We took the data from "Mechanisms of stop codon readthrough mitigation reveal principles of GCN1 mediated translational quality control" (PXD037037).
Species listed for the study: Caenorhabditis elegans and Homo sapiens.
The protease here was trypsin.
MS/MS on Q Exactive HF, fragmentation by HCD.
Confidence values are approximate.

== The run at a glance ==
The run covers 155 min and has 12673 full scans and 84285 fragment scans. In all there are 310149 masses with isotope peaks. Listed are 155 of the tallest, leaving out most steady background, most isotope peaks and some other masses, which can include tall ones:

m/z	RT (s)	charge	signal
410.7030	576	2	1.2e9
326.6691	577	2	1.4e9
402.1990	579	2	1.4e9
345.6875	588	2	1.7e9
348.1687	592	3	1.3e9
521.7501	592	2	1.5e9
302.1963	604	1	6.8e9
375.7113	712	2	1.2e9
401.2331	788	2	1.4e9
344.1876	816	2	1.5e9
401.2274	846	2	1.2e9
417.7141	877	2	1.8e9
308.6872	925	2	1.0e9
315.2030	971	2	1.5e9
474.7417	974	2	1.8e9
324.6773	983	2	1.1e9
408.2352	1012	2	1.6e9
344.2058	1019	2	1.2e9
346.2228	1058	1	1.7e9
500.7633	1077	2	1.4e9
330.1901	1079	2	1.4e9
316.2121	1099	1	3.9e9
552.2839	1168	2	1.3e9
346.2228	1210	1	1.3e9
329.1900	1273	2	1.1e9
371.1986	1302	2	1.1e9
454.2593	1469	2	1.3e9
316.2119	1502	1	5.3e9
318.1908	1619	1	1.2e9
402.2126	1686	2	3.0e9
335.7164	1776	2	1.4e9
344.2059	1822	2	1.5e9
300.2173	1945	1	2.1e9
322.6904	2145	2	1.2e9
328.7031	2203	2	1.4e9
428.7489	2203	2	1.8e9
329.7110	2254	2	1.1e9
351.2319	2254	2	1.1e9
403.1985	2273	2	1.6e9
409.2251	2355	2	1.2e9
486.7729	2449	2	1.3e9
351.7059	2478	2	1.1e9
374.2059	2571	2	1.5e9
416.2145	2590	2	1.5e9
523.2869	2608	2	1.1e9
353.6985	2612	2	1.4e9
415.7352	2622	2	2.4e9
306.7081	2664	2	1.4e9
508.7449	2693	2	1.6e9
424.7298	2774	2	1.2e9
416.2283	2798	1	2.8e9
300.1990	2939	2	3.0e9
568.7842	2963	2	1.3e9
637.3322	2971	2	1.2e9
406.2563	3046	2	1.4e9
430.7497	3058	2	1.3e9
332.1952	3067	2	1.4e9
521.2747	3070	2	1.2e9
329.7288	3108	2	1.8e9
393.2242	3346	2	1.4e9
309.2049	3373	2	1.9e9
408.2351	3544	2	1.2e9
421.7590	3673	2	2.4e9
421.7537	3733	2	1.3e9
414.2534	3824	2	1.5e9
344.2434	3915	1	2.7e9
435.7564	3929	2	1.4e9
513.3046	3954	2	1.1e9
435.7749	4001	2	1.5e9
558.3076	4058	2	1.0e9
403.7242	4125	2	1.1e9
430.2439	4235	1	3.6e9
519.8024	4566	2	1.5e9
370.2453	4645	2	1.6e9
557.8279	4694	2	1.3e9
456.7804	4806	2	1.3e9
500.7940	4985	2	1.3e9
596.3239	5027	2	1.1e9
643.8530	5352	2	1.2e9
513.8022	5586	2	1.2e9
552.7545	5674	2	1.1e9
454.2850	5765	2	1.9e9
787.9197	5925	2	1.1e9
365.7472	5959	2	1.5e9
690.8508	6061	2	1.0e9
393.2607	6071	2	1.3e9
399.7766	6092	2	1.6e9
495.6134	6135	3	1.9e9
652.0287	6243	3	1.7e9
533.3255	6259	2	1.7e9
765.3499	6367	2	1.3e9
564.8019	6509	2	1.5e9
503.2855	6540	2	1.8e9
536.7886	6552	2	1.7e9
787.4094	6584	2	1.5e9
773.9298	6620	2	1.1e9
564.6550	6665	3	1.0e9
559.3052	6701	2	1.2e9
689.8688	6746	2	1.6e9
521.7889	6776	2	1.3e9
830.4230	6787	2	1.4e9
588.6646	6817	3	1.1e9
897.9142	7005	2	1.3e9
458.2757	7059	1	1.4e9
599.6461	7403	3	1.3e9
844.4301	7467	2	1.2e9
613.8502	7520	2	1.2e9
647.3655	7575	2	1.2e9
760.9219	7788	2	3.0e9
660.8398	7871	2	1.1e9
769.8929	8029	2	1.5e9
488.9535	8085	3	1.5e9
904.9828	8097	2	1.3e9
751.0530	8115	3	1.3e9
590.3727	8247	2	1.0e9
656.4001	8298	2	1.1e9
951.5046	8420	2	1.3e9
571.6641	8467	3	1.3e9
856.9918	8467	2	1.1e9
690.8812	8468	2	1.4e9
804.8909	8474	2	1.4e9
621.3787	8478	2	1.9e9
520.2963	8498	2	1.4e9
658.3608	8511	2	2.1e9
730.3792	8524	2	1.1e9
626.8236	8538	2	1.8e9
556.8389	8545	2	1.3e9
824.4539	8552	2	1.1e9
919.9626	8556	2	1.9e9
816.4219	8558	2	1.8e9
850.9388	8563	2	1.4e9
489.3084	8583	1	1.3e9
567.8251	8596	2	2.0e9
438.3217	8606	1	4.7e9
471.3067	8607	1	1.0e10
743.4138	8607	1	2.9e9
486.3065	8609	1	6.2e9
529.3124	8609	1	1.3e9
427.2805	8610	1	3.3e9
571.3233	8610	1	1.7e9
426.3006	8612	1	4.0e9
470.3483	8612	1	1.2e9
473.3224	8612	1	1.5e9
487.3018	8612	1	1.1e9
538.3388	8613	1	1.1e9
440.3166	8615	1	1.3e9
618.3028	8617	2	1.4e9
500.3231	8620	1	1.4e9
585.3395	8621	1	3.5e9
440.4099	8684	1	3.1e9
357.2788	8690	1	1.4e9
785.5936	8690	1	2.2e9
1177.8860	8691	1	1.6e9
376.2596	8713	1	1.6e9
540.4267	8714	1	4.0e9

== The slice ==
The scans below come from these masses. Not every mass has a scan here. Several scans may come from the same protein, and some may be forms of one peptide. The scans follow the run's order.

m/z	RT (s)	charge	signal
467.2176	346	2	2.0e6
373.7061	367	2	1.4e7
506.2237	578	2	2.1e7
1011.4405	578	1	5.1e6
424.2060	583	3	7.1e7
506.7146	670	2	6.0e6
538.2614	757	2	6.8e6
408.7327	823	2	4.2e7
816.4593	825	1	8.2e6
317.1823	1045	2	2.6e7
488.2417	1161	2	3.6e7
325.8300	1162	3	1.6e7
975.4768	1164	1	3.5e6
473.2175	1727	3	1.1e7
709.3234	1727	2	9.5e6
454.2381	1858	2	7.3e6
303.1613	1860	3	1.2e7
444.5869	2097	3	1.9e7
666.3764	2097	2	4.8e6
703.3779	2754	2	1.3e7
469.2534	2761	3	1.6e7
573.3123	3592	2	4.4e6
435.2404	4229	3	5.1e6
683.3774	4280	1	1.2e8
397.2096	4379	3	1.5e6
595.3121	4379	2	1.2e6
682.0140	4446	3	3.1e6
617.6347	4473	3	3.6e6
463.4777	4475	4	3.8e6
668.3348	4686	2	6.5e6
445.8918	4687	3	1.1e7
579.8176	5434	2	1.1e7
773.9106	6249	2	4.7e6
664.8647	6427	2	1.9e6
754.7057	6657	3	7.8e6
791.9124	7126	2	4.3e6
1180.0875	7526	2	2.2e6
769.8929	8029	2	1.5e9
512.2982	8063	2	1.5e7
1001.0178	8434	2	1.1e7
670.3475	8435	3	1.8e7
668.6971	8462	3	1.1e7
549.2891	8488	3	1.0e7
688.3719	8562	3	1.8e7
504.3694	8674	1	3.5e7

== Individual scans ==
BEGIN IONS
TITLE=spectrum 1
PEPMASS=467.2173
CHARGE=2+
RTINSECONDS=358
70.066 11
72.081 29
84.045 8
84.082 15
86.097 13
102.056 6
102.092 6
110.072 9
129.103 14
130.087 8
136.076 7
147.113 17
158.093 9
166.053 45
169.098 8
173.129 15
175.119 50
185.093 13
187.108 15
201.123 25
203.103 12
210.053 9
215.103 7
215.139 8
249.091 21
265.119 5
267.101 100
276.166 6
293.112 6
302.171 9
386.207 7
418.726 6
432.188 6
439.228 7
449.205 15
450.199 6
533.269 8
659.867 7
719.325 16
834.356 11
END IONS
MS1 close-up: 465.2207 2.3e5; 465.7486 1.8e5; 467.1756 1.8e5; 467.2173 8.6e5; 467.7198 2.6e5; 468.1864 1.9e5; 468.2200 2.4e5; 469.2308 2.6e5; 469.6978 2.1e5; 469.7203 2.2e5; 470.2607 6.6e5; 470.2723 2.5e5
Fragment assignments: y1 175.12, imm. V 72.08, y6 719.33, a2 187.11, y7 834.36, y1-NH3 158.09, y4 533.27, imm. E-H2O 84.05, b2 215.10, y2 276.17, imm. E 102.06
Top candidate: VDGEQETR [confident]
From: Spindle-defective protein 5 (spd-5, P91349)

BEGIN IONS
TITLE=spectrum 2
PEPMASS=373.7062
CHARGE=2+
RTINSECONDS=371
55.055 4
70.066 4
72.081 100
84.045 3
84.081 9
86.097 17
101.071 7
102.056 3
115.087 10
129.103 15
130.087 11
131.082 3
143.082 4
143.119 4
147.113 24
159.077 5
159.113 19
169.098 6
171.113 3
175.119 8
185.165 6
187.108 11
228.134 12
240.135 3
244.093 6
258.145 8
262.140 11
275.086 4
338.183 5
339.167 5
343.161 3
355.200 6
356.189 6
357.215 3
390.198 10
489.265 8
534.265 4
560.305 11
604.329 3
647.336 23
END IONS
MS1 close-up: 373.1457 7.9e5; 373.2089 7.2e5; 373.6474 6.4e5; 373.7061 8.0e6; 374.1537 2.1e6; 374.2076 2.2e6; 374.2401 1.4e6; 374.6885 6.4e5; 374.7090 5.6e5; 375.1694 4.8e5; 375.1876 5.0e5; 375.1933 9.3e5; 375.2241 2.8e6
Fragment assignments: imm. V 72.08, y1 147.11, y6 647.34, a2 159.11, y1-H2O 129.10, VQ internal 228.13, y2 262.14, b2 187.11, y1-NH3 130.09, y5 560.31, y3 390.20, imm. K-NH3 84.08, y4 489.27, b3 258.15, imm. Q 101.07, QD internal 244.09, b2-H2O 169.10, SA internal 159.08, AV-CO internal 143.12, AV internal 171.11, SA-CO internal 131.08, imm. Q-NH3 84.05, VQD internal 343.16, b3-H2O 240.14, b4 357.22
Top candidate: VSAVQDK [confident]
From: Sodium-calcium exchanger (O45630)

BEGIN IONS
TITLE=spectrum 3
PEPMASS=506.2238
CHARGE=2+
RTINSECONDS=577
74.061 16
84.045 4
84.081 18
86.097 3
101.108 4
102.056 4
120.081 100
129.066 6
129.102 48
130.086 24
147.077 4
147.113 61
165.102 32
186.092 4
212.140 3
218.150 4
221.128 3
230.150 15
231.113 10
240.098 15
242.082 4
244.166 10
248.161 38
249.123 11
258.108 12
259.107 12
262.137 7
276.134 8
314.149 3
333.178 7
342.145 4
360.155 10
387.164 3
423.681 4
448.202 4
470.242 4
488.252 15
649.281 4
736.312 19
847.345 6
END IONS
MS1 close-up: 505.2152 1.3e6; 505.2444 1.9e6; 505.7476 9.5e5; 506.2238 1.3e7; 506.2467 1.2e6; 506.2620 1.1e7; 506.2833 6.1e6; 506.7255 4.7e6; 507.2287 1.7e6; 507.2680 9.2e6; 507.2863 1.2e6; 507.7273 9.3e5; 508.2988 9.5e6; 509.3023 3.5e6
Fragment assignments: imm. F 120.08, y1 147.11, y1-H2O 129.10, y1-NH3 130.09, y7 736.31, imm. K-NH3 84.08, b2-NH3 259.11, b2 276.13, y3 333.18, y2 262.14, y8-NH3 847.35, y8-H2O++ 423.68, y4 448.20, y6 649.28, imm. K 101.11, imm. Q-NH3 84.05
Top candidate: FQSSNDADK [confident]
From: Endoplasmin homolog (enpl-1, Q22235)

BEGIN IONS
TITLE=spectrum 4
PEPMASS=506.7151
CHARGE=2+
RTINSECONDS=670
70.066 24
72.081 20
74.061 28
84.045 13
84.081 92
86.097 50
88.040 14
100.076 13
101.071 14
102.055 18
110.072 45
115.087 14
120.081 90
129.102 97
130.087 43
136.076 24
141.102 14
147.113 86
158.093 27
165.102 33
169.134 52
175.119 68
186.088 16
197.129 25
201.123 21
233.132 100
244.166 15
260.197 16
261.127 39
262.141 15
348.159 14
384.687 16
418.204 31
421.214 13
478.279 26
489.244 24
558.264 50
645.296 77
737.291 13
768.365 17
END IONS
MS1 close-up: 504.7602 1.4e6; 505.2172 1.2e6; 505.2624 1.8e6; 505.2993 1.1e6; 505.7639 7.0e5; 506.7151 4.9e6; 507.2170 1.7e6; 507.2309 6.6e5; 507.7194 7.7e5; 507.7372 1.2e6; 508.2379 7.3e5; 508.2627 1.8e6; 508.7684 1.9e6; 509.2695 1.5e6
Fragment assignments: y1-H2O 129.10, imm. K-NH3 84.08, imm. F 120.08, y1 147.11, y1-NH3 130.09, y2 262.14, imm. Q 101.07, imm. D 88.04, imm. Q-NH3 84.05, y7 737.29
Top candidate: FQSSN(deam)DADK [tentative]
From: Endoplasmin homolog (enpl-1, Q22235), if the peptide is right

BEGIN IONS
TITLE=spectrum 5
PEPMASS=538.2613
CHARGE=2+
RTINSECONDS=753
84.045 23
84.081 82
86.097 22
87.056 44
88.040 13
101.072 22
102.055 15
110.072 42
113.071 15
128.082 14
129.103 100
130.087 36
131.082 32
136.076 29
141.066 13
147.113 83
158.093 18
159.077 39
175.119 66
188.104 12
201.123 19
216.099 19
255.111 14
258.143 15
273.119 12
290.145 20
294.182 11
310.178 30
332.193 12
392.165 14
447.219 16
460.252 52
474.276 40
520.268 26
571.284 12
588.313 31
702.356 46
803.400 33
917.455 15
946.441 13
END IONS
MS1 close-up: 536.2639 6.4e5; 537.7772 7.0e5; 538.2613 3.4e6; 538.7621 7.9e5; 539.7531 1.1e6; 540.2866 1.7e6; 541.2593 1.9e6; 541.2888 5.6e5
Fragment assignments: y1 175.12, y4 460.25, y6 702.36, imm. N 87.06, b2 159.08, y7 803.40, a2 131.08, y5 588.31, imm. Q-NH3 84.05, imm. L/I 86.10, imm. Q 101.07, y2 290.15, y1-NH3 158.09, y8 917.46, b3-H2O 255.11, imm. D 88.04, b2-H2O 141.07, b3 273.12, y5-NH3 571.28
Top candidate: ASNTNQGLDR [confident]
From: DUF148 domain-containing protein (CELE_Y47G6A.15, Q65XX4)

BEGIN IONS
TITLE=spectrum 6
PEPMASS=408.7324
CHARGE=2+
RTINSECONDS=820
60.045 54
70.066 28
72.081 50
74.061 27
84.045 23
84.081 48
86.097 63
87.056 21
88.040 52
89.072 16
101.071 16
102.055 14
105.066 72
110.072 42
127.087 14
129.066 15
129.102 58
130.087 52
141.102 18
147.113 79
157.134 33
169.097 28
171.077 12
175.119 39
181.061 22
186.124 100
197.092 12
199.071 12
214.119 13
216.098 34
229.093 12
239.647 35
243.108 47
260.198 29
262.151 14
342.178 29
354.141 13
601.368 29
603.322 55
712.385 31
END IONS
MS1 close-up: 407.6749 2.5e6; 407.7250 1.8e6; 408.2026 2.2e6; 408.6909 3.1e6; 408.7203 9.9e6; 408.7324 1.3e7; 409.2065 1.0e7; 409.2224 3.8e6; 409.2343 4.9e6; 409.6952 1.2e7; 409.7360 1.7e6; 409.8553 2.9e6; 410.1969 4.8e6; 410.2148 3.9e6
Fragment assignments: y1 147.11, imm. L/I 86.10, y1-H2O 129.10, a1 60.05, y1-NH3 130.09, imm. V 72.08, imm. K-NH3 84.08, b2 216.10, y6-NH3 712.39, y2 260.20, NQV internal 342.18, y5 601.37, imm. Q-NH3 84.05, imm. N 87.06, imm. Q 101.07, b2-NH3 199.07
Top candidate: SQNQVLK [fairly confident]
From: DUF148 domain-containing protein (CELE_Y47G6A.15, Q65XX4)

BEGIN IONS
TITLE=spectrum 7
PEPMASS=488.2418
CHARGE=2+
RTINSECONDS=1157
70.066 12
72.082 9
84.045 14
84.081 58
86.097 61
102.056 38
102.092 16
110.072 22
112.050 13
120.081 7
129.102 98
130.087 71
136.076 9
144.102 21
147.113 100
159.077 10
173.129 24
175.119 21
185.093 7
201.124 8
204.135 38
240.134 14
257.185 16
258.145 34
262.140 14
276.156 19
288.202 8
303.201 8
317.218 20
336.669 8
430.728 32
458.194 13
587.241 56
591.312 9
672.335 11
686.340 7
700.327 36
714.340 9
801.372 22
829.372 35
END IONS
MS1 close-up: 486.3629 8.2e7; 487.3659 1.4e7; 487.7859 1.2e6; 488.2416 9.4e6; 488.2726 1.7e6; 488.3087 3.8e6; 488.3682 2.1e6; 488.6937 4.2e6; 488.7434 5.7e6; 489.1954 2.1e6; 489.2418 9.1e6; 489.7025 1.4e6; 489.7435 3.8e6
Fragment assignments: y1 147.11, y1-H2O 129.10, y1-NH3 130.09, imm. L/I 86.10, imm. K-NH3 84.08, b5 587.24, imm. E 102.06, b6 700.33, b7 829.37, y2-H2O 258.15, y7++ 430.73, a7 801.37, y2 276.16, imm. E-H2O 84.05, a6 672.34, a2 159.08
Top candidate: DARDELEK [confident]
From: DUF148 domain-containing protein (CELE_Y47G6A.15, Q65XX4)

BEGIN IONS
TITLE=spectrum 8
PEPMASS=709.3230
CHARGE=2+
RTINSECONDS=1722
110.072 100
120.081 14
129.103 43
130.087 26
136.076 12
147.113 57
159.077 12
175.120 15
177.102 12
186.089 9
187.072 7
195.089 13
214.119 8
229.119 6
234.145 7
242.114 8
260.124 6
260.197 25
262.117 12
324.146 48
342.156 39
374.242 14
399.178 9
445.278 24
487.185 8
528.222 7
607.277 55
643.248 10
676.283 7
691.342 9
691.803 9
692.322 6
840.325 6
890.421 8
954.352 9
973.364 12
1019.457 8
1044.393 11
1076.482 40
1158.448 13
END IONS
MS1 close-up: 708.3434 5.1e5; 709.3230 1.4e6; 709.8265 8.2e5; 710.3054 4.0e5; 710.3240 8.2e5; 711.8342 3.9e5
Fragment assignments: imm. H 110.07, y1 147.11, y11++ 607.28, b3-H2O 324.15, y1-H2O 129.10, y10 1076.48, b3 342.16, y1-NH3 130.09, y2 260.20, y4 445.28, y3 374.24, imm. F 120.08, HG internal 195.09, b11 1158.45, b9 973.36, GE-CO internal 159.08, a2 177.10, b10 1044.39, b6 643.25, AN internal 186.09, b4 399.18, b9++ 487.19, y9 1019.46, y8 890.42, GE internal 187.07, b5 528.22, b8-H2O 840.33
Top candidate: GFHGEDQSDANLK [confident]
From: Methylcrotonoyl-CoA carboxylase subunit alpha, mitochondrial (mccc-1, O45430)

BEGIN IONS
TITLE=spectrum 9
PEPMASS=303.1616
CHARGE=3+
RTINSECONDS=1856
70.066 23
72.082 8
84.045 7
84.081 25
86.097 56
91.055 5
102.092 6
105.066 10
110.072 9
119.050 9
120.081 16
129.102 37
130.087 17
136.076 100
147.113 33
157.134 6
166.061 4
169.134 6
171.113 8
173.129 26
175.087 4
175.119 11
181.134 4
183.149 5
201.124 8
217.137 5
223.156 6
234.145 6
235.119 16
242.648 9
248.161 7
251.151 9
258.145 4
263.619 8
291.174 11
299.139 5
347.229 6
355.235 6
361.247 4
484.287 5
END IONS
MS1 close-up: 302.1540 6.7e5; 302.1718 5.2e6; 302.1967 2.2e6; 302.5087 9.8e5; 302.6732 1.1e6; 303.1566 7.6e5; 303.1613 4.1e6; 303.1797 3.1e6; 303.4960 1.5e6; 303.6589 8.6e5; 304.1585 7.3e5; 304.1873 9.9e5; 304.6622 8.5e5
Fragment assignments: imm. Y 136.08, imm. L/I 86.10, y1-H2O 129.10, y1 147.11, IS-CO internal 173.13, imm. K-NH3 84.08, imm. P 70.07, y1-NH3 130.09, PH internal 235.12, y5++ 291.17, y4++ 242.65, HI internal 251.15, imm. H 110.07, IS internal 201.12, y2 234.15, HI-CO internal 223.16, y3 347.23, a2 299.14, y4 484.29
Top candidate: YYPHISK [confident]
From: Lipoprotein (CELE_Y43F8A.2, Q9U2G6)

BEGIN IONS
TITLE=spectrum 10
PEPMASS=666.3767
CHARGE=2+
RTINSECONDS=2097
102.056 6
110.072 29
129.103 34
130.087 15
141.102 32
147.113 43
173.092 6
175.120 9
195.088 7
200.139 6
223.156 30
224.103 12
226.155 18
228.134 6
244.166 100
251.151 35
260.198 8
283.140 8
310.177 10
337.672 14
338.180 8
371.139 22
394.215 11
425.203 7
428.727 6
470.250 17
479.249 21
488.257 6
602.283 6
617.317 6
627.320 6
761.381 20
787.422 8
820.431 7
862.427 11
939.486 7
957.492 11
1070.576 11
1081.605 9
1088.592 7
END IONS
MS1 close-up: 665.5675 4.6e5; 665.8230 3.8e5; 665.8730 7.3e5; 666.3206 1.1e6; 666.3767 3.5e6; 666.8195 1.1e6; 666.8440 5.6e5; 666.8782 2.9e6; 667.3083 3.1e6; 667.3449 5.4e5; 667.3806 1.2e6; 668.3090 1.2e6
Fragment assignments: y2 244.17, y1 147.11, b2 251.15, y1-H2O 129.10, a2 223.16, imm. H 110.07, b9-H2O++ 479.25, y2-H2O 226.16, y1-NH3 130.09, b6++ 337.67, b7++ 394.22, b10-H2O 1070.58, b9-H2O 957.49, y10 1081.61, b7 787.42, HG internal 195.09, b10 1088.59, b9++ 488.26, b8-H2O++ 428.73, b5 617.32
Top candidate: HLTQHGISTIPK [confident]
From: NADP-dependent oxidoreductase domain-containing protein (exc-15, Q22352)

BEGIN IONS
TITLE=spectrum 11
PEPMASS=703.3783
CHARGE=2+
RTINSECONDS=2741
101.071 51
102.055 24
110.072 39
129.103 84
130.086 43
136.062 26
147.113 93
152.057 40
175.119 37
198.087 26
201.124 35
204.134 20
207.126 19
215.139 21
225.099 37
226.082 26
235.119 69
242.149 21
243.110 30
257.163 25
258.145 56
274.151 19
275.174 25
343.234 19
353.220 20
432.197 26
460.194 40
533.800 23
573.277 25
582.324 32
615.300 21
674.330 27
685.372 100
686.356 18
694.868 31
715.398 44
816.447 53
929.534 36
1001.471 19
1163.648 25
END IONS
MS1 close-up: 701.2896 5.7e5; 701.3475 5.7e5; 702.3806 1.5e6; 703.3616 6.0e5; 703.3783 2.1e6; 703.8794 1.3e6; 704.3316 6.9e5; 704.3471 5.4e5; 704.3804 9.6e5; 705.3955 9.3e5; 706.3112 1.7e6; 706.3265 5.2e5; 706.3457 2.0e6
Fragment assignments: y1 147.11, y1-H2O 129.10, PH internal 235.12, y2-NH3 258.15, y7 816.45, a1 101.07, y6 715.40, y1-NH3 130.09, b4-NH3 460.19, imm. H 110.07, b2-H2O 225.10, y8 929.53, y10++ 582.32, precursor-NH3++ 694.87, b2 243.11, b6-NH3 674.33, b2-NH3 226.08, y2 275.17, b5-NH3 573.28, y10 1163.65, y2-H2O 257.16, imm. E 102.06, y9++ 533.80, LQ internal 242.15, IT internal 215.14, PH-CO internal 207.13, b9-NH3 1001.47
Top candidate: QNPHITPTELQK [confident]
From: Sodium-calcium exchanger (O45630)

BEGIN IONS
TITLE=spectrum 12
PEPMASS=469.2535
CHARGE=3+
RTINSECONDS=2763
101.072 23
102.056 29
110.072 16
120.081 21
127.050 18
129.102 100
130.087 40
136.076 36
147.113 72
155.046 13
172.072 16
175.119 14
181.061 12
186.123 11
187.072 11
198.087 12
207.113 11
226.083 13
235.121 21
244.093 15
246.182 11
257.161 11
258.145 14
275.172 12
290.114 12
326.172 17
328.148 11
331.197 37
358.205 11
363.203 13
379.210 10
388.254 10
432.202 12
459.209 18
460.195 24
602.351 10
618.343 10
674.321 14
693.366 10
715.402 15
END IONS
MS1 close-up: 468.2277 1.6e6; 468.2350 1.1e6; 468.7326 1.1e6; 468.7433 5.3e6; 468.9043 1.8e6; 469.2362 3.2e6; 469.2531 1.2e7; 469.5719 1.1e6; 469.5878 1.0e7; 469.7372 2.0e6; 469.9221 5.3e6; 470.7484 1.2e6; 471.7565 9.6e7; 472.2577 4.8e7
The same neutral mass as scan 11, at another charge and at about the same time. Recurring here: that scan's y1, y2 and y6.
Fragment assignments: y1-H2O 129.10, y1 147.11, y1-NH3 130.09, imm. E 102.06, b4-NH3 460.20, a1 101.07, b4-H2O 459.21, imm. H 110.07, y6 715.40, y2-NH3 258.15, b6-NH3 674.32, b2-NH3 226.08, y2 275.17, y2-H2O 257.16, y6++ 358.21, y3 388.25, y5 618.34
Top candidate: QNPHITPTELQK [fairly confident]
From: Sodium-calcium exchanger (O45630)

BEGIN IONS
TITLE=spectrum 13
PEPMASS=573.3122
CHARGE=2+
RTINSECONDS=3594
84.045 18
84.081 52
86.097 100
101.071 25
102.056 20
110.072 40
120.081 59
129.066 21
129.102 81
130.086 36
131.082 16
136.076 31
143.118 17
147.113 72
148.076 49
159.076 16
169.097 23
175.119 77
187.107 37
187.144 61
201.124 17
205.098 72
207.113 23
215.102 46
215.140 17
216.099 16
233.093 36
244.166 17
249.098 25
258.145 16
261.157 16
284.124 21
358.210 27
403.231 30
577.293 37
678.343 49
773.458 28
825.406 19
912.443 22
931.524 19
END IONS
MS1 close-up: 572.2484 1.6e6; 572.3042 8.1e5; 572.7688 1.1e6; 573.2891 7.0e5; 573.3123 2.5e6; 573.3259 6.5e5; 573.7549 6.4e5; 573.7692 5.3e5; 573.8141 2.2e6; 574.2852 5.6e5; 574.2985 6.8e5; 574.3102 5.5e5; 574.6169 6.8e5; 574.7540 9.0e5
Fragment assignments: imm. L/I 86.10, y1-H2O 129.10, y1 147.11, imm. K-NH3 84.08, b2 215.10, a2 187.11, y1-NH3 130.09, y4 403.23, y8 773.46, imm. Q 101.07, b3-H2O 284.12, y10 931.52, imm. Q-NH3 84.05, y2-NH3 258.15, SAG internal 216.10
Top candidate: VDSAGSLLGAQK [fairly confident]
From: Golgi-specific brefeldin A-resistance guanine nucleotide exchange factor 1 homolog (gbf-1, G5EGS5)

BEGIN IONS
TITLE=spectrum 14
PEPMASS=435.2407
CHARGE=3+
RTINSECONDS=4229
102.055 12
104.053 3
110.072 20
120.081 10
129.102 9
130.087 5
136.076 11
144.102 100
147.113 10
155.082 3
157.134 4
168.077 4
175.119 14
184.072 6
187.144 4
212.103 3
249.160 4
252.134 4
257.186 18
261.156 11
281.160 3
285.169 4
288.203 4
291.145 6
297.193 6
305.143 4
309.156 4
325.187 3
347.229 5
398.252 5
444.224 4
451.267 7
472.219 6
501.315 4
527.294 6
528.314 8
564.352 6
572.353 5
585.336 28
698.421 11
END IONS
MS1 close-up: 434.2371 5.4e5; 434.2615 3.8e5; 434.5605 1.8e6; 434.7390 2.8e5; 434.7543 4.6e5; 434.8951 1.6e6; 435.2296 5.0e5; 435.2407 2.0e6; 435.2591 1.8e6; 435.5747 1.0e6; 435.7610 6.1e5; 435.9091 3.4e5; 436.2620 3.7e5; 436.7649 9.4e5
Fragment assignments: imm. E 102.06, y1 147.11, y1-H2O 129.10, b4 527.29, y3 347.23, y1-NH3 130.09, b3 398.25, b2 285.17, imm. M 104.05
Top candidate: RQLEAEMVSLK [fairly confident]
From: DUF148 domain-containing protein (CELE_Y47G6A.15, Q65XX4)

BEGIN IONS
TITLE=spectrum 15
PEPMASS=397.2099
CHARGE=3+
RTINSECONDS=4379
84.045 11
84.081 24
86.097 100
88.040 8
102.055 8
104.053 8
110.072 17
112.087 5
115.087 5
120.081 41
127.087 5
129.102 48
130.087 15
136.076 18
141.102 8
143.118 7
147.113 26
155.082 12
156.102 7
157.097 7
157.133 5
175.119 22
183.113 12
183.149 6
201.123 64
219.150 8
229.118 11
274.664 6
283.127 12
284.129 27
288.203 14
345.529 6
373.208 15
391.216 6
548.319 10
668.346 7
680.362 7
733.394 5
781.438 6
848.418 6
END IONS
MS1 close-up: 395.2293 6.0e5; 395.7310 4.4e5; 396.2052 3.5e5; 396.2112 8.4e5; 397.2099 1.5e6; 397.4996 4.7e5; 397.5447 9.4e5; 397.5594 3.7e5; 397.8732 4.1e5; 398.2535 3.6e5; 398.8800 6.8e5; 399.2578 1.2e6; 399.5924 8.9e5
Fragment assignments: imm. L/I 86.10, a2 201.12, y1-H2O 129.10, y1 147.11, imm. K-NH3 84.08, y1-NH3 130.09, y3 373.21, b2 229.12, imm. E-H2O 84.05, imm. E 102.06, imm. M 104.05, a1 88.04, y7 848.42, y6 733.39
Top candidate: DILDMTKPEK [confident]
From: AAA domain-containing protein (CELE_F45D11.14, Q9N5T2)

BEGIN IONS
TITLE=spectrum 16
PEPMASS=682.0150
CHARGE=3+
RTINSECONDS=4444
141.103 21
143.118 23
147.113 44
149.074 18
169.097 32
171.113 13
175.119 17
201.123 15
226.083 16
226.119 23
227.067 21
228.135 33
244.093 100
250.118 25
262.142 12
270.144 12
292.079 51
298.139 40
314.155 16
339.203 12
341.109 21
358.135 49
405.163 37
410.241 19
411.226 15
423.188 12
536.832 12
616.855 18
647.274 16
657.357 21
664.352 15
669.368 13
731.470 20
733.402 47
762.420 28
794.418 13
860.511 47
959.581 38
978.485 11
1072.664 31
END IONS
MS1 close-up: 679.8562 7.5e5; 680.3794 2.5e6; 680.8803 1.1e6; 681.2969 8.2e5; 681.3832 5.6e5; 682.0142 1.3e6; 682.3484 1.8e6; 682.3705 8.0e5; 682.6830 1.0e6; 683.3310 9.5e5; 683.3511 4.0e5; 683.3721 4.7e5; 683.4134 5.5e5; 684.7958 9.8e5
Fragment assignments: no assignments
Top candidate: not identified

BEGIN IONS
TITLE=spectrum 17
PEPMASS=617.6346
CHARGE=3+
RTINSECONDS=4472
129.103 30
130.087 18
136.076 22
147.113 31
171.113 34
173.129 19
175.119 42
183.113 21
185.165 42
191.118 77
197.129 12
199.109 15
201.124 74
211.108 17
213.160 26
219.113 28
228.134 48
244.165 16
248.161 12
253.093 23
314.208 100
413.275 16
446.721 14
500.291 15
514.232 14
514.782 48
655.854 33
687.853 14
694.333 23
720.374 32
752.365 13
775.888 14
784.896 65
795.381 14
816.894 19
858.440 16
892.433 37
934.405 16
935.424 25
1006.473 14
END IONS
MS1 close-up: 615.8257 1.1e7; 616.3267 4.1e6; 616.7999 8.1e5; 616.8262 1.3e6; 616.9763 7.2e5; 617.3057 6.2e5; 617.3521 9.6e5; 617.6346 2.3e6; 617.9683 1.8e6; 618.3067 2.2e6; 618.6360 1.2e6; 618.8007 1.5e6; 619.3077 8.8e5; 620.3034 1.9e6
Fragment assignments: a2 191.12, y12-CH4SO++ 784.90, y1 175.12, y10-CH4SO++ 655.85, y11-CH4SO++ 720.37, b2 219.11, y12++ 816.89, b8++ 514.23, y10++ 687.85, y11++ 752.37
Top candidate: AFEEHRQEFIELM(ox)R [fairly confident]
From: Sodium-calcium exchanger (O45630)

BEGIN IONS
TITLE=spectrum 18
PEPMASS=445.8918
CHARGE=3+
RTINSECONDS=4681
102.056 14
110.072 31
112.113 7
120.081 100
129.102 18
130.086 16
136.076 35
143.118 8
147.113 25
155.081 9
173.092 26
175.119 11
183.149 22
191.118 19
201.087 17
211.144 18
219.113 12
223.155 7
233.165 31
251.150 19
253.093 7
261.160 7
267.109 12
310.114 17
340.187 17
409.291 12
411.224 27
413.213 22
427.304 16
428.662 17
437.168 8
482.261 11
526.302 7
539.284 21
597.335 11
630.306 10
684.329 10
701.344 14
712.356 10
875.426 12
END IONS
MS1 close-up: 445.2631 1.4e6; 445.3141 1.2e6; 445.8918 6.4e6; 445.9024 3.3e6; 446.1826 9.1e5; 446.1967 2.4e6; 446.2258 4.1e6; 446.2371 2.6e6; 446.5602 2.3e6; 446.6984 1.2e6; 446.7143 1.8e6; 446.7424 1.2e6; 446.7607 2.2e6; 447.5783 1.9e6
Fragment assignments: imm. F 120.08, imm. Y 136.08, a2 233.17, imm. H 110.07, AE-CO internal 173.09, y1 147.11, y3 413.21, FA-CO internal 191.12, LH internal 251.15, y1-H2O 129.10, AE internal 201.09, y1-NH3 130.09, imm. E 102.06, FA internal 219.11, HE internal 267.11, y7 875.43, y5 597.34, y6 712.36, b2 261.16, y4 526.30, LH-CO internal 223.16
Top candidate: LFAEYDALHEK [confident]
From: AAA domain-containing protein (CELE_F45D11.14, Q9N5T2)

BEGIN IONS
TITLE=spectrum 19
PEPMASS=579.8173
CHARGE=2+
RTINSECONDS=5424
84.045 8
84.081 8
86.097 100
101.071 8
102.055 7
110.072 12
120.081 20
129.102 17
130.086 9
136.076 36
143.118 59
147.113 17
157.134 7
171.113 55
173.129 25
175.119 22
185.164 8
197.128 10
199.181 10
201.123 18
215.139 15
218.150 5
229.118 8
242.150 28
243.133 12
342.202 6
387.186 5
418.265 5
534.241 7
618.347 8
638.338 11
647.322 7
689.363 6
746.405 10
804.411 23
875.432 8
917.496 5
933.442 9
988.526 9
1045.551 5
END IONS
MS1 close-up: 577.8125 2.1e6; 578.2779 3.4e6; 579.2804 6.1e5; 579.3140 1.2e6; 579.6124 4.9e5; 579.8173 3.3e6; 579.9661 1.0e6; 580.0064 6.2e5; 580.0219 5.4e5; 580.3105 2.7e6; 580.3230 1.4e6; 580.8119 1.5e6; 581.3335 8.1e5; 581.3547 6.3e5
Fragment assignments: imm. L/I 86.10, a2 143.12, b2 171.11, EV-CO internal 201.12, y1-H2O 129.10, y1 147.11, LE-CO internal 215.14, LE internal 243.13, y6 746.41, y8 988.53, y1-NH3 130.09, imm. E-H2O 84.05, EV internal 229.12, imm. K-NH3 84.08, y7 875.43, y5 647.32, y4 534.24, imm. E 102.06, VLE internal 342.20, y3-H2O 387.19
Top candidate: AVLEVIEEEK [confident]
From: Alanine--glyoxylate aminotransferase 2, mitochondrial (CELE_T09B4.8, O02158)

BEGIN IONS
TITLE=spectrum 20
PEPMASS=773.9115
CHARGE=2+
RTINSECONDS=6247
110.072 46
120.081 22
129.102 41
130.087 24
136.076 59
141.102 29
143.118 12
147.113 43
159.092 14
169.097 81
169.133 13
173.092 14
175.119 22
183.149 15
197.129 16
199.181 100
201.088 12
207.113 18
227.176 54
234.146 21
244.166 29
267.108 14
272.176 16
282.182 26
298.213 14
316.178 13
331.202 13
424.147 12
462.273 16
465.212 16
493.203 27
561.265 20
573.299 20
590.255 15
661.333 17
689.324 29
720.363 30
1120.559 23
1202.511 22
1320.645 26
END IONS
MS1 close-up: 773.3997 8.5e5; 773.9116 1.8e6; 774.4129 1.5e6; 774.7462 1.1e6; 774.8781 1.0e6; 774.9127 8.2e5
Fragment assignments: a2 199.18, b2 227.18, y1 147.11, y1-H2O 129.10, y6 720.36, y2 244.17, y12 1320.65, y1-NH3 130.09, y10 1120.56, imm. F 120.08, y5 573.30, b3 298.21
Top candidate: LIAEGTELFNQSPK [confident]
From: Golgi-specific brefeldin A-resistance guanine nucleotide exchange factor 1 homolog (gbf-1, G5EGS5)

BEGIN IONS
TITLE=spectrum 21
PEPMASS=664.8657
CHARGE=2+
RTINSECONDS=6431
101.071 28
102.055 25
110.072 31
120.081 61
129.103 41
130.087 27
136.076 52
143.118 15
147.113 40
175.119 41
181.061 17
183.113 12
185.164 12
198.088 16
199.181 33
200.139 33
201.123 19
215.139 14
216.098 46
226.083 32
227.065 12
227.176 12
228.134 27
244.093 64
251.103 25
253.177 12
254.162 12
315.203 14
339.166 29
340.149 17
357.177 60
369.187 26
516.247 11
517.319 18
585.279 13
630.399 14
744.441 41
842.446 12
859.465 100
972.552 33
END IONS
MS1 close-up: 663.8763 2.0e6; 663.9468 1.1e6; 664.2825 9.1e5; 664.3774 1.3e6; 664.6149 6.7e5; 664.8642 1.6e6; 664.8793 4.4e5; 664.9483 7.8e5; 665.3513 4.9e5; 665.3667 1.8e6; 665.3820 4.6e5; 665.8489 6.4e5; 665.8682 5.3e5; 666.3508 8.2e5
Fragment assignments: y8 859.47, b2 244.09, b3 357.18, a2 216.10, y7 744.44, y1 175.12, LI-CO internal 199.18, y9 972.55, NL-CO internal 200.14, b2-H2O 226.08, b3-H2O 339.17, a1 101.07, NL internal 228.13, y5 517.32, b3-NH3 340.15, y6 630.40, TI internal 215.14, b5 585.28, b2-NH3 227.07, y8-NH3 842.45, LI internal 227.18
Top candidate: QDLIN(deam)NLGTIAR [confident]
From: Endoplasmin homolog (enpl-1, Q22235)

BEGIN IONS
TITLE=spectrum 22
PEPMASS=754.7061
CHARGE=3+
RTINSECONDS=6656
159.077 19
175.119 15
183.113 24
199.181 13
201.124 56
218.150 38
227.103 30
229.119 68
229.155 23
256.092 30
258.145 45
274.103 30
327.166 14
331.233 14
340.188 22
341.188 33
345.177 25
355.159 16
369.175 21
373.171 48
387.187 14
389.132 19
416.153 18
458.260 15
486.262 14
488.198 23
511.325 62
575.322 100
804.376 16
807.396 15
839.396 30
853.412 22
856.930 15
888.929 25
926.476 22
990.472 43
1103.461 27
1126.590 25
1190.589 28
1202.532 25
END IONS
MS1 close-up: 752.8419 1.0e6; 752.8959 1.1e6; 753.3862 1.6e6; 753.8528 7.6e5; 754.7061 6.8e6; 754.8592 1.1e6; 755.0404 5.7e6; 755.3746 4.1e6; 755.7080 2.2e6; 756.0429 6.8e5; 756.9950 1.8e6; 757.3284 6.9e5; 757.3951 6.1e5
Fragment assignments: y5 575.32, b2 229.12, y5-CH4SO 511.33, a2 201.12, DTGV internal 373.17, TGV internal 258.15, y8 990.47, y2 218.15, y15++ 839.40, DTG internal 274.10, DTG-H2O internal 256.09, y10 1190.59, y10-CH4SO 1126.59, y16++ 888.93, y8-CH4SO 926.48, y7 853.41, b4-H2O 369.18, SGDE internal 389.13, TG internal 159.08, y15-CH4SO++ 807.40, y16-CH4SO++ 856.93, y3 331.23, b4 387.19
Top candidate: IDTGVVSGDEVSIHYDPM(ox)IAK [confident]
From: Methylcrotonoyl-CoA carboxylase subunit alpha, mitochondrial (mccc-1, O45430)

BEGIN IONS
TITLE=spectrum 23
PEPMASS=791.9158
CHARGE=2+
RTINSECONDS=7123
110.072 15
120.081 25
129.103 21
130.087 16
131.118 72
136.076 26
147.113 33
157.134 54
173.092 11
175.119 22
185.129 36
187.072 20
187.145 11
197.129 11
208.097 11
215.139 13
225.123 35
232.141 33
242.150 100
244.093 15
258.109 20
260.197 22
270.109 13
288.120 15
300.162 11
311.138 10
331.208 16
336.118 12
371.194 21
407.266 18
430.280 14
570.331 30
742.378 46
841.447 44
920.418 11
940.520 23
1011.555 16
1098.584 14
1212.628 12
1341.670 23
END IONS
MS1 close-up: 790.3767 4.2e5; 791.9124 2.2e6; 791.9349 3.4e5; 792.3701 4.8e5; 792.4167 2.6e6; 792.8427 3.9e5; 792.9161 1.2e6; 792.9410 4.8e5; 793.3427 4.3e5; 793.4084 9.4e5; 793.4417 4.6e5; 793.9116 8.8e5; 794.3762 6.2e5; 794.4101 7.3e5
Fragment assignments: b2 242.15, b7 742.38, b8 841.45, b2-NH3 225.12, y1 147.11, y4 570.33, imm. Y 136.08, imm. F 120.08, y8 940.52, y12 1341.67, y2 260.20, b3 371.19, y1-H2O 129.10, QE internal 258.11, y3 407.27, y9 1011.56, y1-NH3 130.09, EN internal 244.09, y10 1098.58, y11 1212.63, GDY internal 336.12, YF internal 311.14
Top candidate: LQENSAVVGDYFLK [fairly confident]
From: Alanine--glyoxylate aminotransferase 2, mitochondrial (CELE_T09B4.8, O02158)

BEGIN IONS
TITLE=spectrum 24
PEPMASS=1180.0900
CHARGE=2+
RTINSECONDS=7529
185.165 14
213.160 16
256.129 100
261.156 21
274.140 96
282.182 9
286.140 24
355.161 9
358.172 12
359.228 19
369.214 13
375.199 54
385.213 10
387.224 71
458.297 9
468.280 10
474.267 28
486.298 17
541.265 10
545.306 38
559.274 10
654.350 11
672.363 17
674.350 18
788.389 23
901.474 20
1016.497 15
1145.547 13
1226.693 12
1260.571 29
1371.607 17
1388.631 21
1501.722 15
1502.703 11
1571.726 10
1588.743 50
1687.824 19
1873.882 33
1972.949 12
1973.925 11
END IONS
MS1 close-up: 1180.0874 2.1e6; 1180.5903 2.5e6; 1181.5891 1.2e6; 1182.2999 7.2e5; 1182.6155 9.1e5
Fragment assignments: b3-H2O 256.13, b3 274.14, b4 387.22, y3 375.20, y14 1588.74, y5 545.31, y17 1873.88, y11 1260.57, y4 474.27, VGE internal 286.14, y7 788.39, y12 1388.63, y2 261.16, y8 901.47, a4 359.23, y15 1687.82, y6 674.35, y12-NH3 1371.61, b5 486.30, b7 672.36, VI internal 213.16, y13 1501.72, y9 1016.50, VI-CO internal 185.17, b4-H2O 369.21, y10 1145.55, y18 1972.95, y3-NH3 358.17, b7-H2O 654.35, b5-H2O 468.28, y14-NH3 1571.73, a5 458.30
Top candidate: SSVIVGEVSLQDEDLNEAVNNK [confident]
From: Sjogren's syndrome/scleroderma autoantigen 1 (Autoantigen p27) (CELE_Y39A1A.3, G5EEN7)

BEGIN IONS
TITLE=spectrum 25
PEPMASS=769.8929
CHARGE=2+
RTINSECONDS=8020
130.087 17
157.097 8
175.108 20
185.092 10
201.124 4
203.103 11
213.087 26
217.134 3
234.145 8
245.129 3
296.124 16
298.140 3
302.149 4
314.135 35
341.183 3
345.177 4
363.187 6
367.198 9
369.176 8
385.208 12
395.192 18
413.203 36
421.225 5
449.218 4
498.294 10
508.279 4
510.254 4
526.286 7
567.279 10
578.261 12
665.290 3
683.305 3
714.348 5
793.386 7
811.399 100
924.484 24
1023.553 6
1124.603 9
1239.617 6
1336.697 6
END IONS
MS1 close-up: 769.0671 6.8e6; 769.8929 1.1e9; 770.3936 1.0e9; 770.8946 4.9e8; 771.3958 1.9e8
Fragment assignments: y7 811.40, PDTV internal 413.20, TPD internal 314.14, PD internal 213.09, y8 924.48, a2 175.11, y1-NH3 130.09, TPD-H2O internal 296.12, PFGFE internal 578.26, b2 203.10, y5 567.28, b2-H2O 185.09, y10 1124.60, y2 234.15, PDTVI internal 526.29, y7-H2O 793.39, y11 1239.62, y3 363.19, y9 1023.55, y6 714.35, PFG internal 302.15, y3-H2O 345.18, PFGF internal 449.22, y4 510.25, TV internal 201.12, PFGFES internal 665.29, PF internal 245.13, PF-CO internal 217.13
Top candidate: TTPDTVIPFGFESK [confident]
From: Small ribosomal subunit protein eS24 (rps-24, Q1XFY9)

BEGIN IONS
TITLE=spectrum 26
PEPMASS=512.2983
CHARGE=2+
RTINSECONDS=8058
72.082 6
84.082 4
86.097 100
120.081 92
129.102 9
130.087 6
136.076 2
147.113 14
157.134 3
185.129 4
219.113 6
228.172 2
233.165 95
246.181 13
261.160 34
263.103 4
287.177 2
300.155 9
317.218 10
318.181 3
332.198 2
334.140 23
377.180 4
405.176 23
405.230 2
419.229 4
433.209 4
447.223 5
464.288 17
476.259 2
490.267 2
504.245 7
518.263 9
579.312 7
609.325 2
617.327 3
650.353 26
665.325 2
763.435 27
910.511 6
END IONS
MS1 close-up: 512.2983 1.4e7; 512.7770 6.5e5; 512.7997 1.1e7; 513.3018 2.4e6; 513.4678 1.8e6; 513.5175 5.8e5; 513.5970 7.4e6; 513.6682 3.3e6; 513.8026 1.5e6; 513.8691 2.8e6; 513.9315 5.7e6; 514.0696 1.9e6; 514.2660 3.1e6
Fragment assignments: imm. L/I 86.10, a2 233.17, imm. F 120.08, b2 261.16, y7 763.44, y6 650.35, ADFA internal 405.18, ADF internal 334.14, y4 464.29, y1 147.11, y2 246.18, y3 317.22, IAD internal 300.16, y1-H2O 129.10, y5 579.31, y8 910.51, y1-NH3 130.09, FA internal 219.11, imm. V 72.08, FIAD internal 447.22, IA internal 185.13, imm. K-NH3 84.08, DF internal 263.10, DFAV internal 433.21, FAV internal 318.18, IA-CO internal 157.13, FIA internal 332.20, y2-H2O 228.17
Top candidate: LFIADFAVK [confident]
From: NADP-dependent oxidoreductase domain-containing protein (exc-15, Q22352)

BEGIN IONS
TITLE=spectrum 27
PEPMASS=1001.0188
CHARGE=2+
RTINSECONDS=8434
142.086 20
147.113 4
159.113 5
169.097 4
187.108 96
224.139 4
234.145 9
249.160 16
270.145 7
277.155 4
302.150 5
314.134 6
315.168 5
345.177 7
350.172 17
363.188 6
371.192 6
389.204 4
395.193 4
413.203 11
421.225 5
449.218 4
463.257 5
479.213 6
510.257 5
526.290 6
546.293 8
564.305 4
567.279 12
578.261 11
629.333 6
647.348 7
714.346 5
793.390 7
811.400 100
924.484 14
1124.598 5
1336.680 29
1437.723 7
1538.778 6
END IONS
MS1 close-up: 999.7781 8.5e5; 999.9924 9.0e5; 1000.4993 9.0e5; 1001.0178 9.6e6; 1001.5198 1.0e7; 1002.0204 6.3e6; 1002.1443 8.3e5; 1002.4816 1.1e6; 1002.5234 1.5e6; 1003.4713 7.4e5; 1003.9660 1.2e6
Against scan 25, the neutral mass is about 462.25 Da heavier. Shared peaks include that scan's y2, y3, y4, y5, y6, y7, y8 and y10.
Fragment assignments: y7 811.40, y12 1336.68, YK(cm) internal 350.17, a2 249.16, y8 924.48, y5 567.28, PFGFE internal 578.26, PDTV internal 413.20, y2 234.15, b4-H2O 546.29, y3-H2O 345.18, y7-H2O 793.39, y13 1437.72, PDTVI internal 526.29, TPD internal 314.13, y14 1538.78, y3 363.19, K(cm)TT-H2O internal 371.19, y10 1124.60, PFG internal 302.15, y6 714.35, y4 510.26, b3 463.26, b2 277.16, PFGF internal 449.22, K(cm)TT internal 389.20, b4 564.31, y1 147.11
Top candidate: LYK(cm)TTPDTVIPFGFESK [leaning]
From: Small ribosomal subunit protein eS24 (rps-24, Q1XFY9), if the peptide is right

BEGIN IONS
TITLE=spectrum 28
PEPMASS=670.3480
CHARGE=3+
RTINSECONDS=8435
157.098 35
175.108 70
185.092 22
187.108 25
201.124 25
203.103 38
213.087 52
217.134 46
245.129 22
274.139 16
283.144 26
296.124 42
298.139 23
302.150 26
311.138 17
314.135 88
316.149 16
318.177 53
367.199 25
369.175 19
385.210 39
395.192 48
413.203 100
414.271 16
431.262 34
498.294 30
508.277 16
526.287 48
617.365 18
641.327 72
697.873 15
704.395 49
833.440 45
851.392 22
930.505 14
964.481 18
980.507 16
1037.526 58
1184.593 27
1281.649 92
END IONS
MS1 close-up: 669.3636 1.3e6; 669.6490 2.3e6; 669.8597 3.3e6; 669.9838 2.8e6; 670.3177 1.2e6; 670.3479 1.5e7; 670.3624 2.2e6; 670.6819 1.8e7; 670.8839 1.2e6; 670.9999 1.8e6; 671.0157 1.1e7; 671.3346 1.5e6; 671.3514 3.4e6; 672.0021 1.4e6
Relative to scan 25, the neutral mass is about 470.25 Da heavier. Recurring here: that scan's b2. Shifted by that mass: that scan's y2 to 704.40 (y7 here), y3 to 833.44 (y8 here), y4 to 980.51 (y9 here), y5 to 1037.53 (y10 here), y6 to 1184.59 (y11 here).
Fragment assignments: PDTV internal 413.20, y12 1281.65, TPD internal 314.14, y12++ 641.33, a2 175.11, y10 1037.53, y4 318.18, PD internal 213.09, y7 704.40, PDTVI internal 526.29, PF-CO internal 217.13, y8 833.44, TPD-H2O internal 296.12, b2 203.10, y5 431.26, y11 1184.59, PFG internal 302.15, TV internal 201.12, y2-NH3 187.11, DTV-H2O internal 298.14, PF internal 245.13, b2-H2O 185.09, y6 617.37, DTV internal 316.15, y9 980.51, SK(cm) internal 274.14, y13++ 697.87
Top candidate: TTPDTVIPFGFESK(cm)IGGGK [leaning]
From: Small ribosomal subunit protein eS24 (rps-24, Q1XFY9), if the peptide is right

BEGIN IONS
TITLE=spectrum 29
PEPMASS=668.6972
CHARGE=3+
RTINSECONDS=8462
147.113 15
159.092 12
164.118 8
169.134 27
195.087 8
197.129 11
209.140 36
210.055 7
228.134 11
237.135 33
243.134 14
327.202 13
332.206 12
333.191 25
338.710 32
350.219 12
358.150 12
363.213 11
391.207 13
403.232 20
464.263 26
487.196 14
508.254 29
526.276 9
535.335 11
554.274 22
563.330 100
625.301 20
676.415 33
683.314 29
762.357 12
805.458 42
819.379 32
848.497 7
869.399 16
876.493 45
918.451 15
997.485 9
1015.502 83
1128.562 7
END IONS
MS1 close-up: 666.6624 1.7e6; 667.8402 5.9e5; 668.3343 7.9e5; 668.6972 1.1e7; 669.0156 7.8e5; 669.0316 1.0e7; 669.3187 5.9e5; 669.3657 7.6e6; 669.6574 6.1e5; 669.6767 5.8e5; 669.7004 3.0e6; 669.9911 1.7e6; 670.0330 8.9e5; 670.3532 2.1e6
Fragment assignments: b5 563.33, y8 1015.50, b8 876.49, b7 805.46, a2 209.14, b6 676.42, b2 237.14, y6 819.38, b6++ 338.71, PVGHYE internal 683.31, y8++ 508.25, PV-CO internal 169.13, b4 464.26, y2 333.19, PVGHY internal 554.27, y4 625.30, b7++ 403.23, y7 918.45, y1 147.11, GHYE internal 487.20, LE internal 243.13, VLN internal 327.20, PVGH internal 391.21, y5 762.36, imm. W 159.09, b3-H2O 332.21, b3 350.22, GHY internal 358.15, LN internal 228.13, a5 535.34, PV internal 197.13, y8-H2O 997.49, GH internal 195.09, a8 848.50
Top candidate: HVLNVLEALPVGHYEWK [confident]
From: Lipoprotein (CELE_Y43F8A.2, Q9U2G6)

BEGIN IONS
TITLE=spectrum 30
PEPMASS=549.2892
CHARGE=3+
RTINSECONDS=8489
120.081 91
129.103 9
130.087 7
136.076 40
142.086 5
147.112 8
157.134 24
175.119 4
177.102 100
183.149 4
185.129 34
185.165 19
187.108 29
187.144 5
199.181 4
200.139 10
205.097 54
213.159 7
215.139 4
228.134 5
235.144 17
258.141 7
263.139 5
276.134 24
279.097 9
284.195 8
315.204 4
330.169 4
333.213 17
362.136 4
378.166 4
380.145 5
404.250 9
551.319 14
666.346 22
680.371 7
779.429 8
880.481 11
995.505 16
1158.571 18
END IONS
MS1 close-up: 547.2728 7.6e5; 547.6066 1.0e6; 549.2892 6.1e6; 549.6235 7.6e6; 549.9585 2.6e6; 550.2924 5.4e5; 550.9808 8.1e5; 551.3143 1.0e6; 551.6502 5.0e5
Fragment assignments: a2 177.10, imm. F 120.08, b2 205.10, imm. Y 136.08, AL internal 185.13, AL-CO internal 157.13, b3 276.13, y5 666.35, LV-CO internal 185.17, y9 1158.57, VY-CO internal 235.14, y2 333.21, y8 995.51, y4 551.32, y7 880.48, y3 404.25, YD internal 279.10, y1-H2O 129.10, y1 147.11, y6 779.43, ALV internal 284.20, LV internal 213.16, y1-NH3 130.09, VY internal 263.14, YDT internal 380.15, TI-CO internal 187.14, DTI internal 330.17, TI internal 215.14, YDT-H2O internal 362.14, VYD internal 378.17, y2-H2O 315.20
Top candidate: GFALVYDTIDFAK(cm)K [leaning]
From: Small ribosomal subunit protein eS24 (rps-24, Q1XFY9), if the peptide is right

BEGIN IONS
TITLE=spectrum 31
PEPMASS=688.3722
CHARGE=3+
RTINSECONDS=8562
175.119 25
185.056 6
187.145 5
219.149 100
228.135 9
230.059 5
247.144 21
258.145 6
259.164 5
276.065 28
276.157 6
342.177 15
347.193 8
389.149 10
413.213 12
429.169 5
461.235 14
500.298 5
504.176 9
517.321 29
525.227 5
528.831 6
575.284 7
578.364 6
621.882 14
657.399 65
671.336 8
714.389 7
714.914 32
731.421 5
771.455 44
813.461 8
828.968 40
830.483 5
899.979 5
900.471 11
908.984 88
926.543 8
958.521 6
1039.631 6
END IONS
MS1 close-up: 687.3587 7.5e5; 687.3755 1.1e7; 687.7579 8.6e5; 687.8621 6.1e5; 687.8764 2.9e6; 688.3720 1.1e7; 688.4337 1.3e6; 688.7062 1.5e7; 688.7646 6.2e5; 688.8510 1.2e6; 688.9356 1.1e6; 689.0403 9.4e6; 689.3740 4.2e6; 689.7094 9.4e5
Fragment assignments: a2 219.15, y16++ 908.98, y12++ 657.40, y14++ 771.46, y15++ 828.97, y13++ 714.91, y4 517.32, C(cam)D internal 276.07, y1 175.12, b2 247.14, y11++ 621.88, y16-NH3++ 900.47, C(cam)DL internal 389.15, C(cam)DLD internal 504.18, y8-NH3 926.54, y7-NH3 813.46, y6-NH3 714.39, y9-NH3 1039.63, ASV internal 258.15, y17++ 958.52, y10++ 578.36, y9++ 528.83, y7 830.48, y6 731.42, y4++ 259.16, y4-NH3 500.30, y16-H2O++ 899.98
Top candidate: FVC(cam)DLDASVLLVVDSVRR [confident]
From: PERMeable eggshell (perm-4, O44144)

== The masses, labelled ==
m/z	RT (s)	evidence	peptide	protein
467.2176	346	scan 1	VDGEQETR	spd-5
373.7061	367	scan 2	VSAVQDK	Sodium-calcium exchanger (O45630)
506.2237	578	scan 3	FQSSNDADK	enpl-1
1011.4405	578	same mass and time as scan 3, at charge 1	FQSSNDADK	enpl-1
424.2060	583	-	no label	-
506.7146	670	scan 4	FQSSN(deam)DADK (only a guess)	enpl-1, if the peptide is right
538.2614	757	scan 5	ASNTNQGLDR	DUF148 domain-containing protein (Q65XX4)
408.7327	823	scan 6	SQNQVLK	DUF148 domain-containing protein (Q65XX4)
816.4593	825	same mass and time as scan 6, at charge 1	SQNQVLK	DUF148 domain-containing protein (Q65XX4)
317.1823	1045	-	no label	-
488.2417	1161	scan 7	DARDELEK	DUF148 domain-containing protein (Q65XX4)
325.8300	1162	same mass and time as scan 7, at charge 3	DARDELEK	DUF148 domain-containing protein (Q65XX4)
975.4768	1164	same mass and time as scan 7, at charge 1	DARDELEK	DUF148 domain-containing protein (Q65XX4)
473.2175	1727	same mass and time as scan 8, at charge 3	GFHGEDQSDANLK	mccc-1
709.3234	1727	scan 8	GFHGEDQSDANLK	mccc-1
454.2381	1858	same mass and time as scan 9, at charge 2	YYPHISK	Lipoprotein (Q9U2G6)
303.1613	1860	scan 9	YYPHISK	Lipoprotein (Q9U2G6)
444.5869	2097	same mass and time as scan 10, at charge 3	HLTQHGISTIPK	exc-15
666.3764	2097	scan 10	HLTQHGISTIPK	exc-15
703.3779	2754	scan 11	QNPHITPTELQK	Sodium-calcium exchanger (O45630)
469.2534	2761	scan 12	QNPHITPTELQK	Sodium-calcium exchanger (O45630)
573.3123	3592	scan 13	VDSAGSLLGAQK	gbf-1
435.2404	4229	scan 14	RQLEAEMVSLK	DUF148 domain-containing protein (Q65XX4)
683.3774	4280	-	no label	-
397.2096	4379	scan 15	DILDMTKPEK	AAA domain-containing protein (Q9N5T2)
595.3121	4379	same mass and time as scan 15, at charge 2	DILDMTKPEK	AAA domain-containing protein (Q9N5T2)
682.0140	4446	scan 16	no label	-
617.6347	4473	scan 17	AFEEHRQEFIELM(ox)R	Sodium-calcium exchanger (O45630)
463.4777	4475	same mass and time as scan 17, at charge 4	AFEEHRQEFIELM(ox)R	Sodium-calcium exchanger (O45630)
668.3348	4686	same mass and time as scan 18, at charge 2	LFAEYDALHEK	AAA domain-containing protein (Q9N5T2)
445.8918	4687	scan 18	LFAEYDALHEK	AAA domain-containing protein (Q9N5T2)
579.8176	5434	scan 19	AVLEVIEEEK	Alanine--glyoxylate aminotransferase 2, mitochondrial (O02158)
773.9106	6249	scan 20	LIAEGTELFNQSPK	gbf-1
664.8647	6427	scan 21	QDLIN(deam)NLGTIAR	enpl-1
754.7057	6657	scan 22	IDTGVVSGDEVSIHYDPM(ox)IAK	mccc-1
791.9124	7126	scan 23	LQENSAVVGDYFLK	Alanine--glyoxylate aminotransferase 2, mitochondrial (O02158)
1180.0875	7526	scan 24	SSVIVGEVSLQDEDLNEAVNNK	Sjogren's syndrome/scleroderma autoantigen 1 (Autoantigen p27) (G5EEN7)
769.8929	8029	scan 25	TTPDTVIPFGFESK	rps-24
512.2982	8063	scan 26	LFIADFAVK	exc-15
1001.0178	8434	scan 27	LYK(cm)TTPDTVIPFGFESK (uncertain)	rps-24, if the peptide is right
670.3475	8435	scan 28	TTPDTVIPFGFESK(cm)IGGGK (uncertain)	rps-24, if the peptide is right
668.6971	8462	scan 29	HVLNVLEALPVGHYEWK	Lipoprotein (Q9U2G6)
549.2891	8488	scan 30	GFALVYDTIDFAK(cm)K (uncertain)	rps-24, if the peptide is right
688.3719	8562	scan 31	FVC(cam)DLDASVLLVVDSVRR	perm-4
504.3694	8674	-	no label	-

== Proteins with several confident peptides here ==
- Scans 2, 11, 12 and 17: 3 peptides of Sodium-calcium exchanger (O45630). These scans cover residues 278-291, 296-307 and 807-813 of its 925 residues.
- Scans 3 and 21: 2 peptides of Endoplasmin homolog (enpl-1, Q22235). These scans cover residues 145-156 and 489-497 of its 760 residues. Scan 4 may belong here too.
- Scans 5, 6, 7 and 14: 4 peptides of DUF148 domain-containing protein (CELE_Y47G6A.15, Q65XX4). These scans cover residues 82-92, 105-111, 153-160 and 224-233 of its 278 residues.
- Scans 8 and 22: 2 peptides of Methylcrotonoyl-CoA carboxylase subunit alpha, mitochondrial (mccc-1, O45430). These scans cover residues 150-162 and 384-404 of its 671 residues.
- Scans 9 and 29: 2 peptides of Lipoprotein (CELE_Y43F8A.2, Q9U2G6). These scans cover residues 150-156 and 185-201 of its 502 residues.
- Scans 10 and 26: 2 peptides of NADP-dependent oxidoreductase domain-containing protein (exc-15, Q22352). These scans cover residues 257-268 and 303-311 of its 333 residues.
- Scans 13 and 20: 2 peptides of Golgi-specific brefeldin A-resistance guanine nucleotide exchange factor 1 homolog (gbf-1, G5EGS5). These scans cover residues 634-647 and 1320-1331 of its 1975 residues.
- Scans 15 and 18: 2 peptides of AAA domain-containing protein (CELE_F45D11.14, Q9N5T2). These scans cover residues 25-35 and 145-154 of its 508 residues.
- Scans 19 and 23: 2 peptides of Alanine--glyoxylate aminotransferase 2, mitochondrial (CELE_T09B4.8, O02158). These scans cover residues 332-355 of its 444 residues.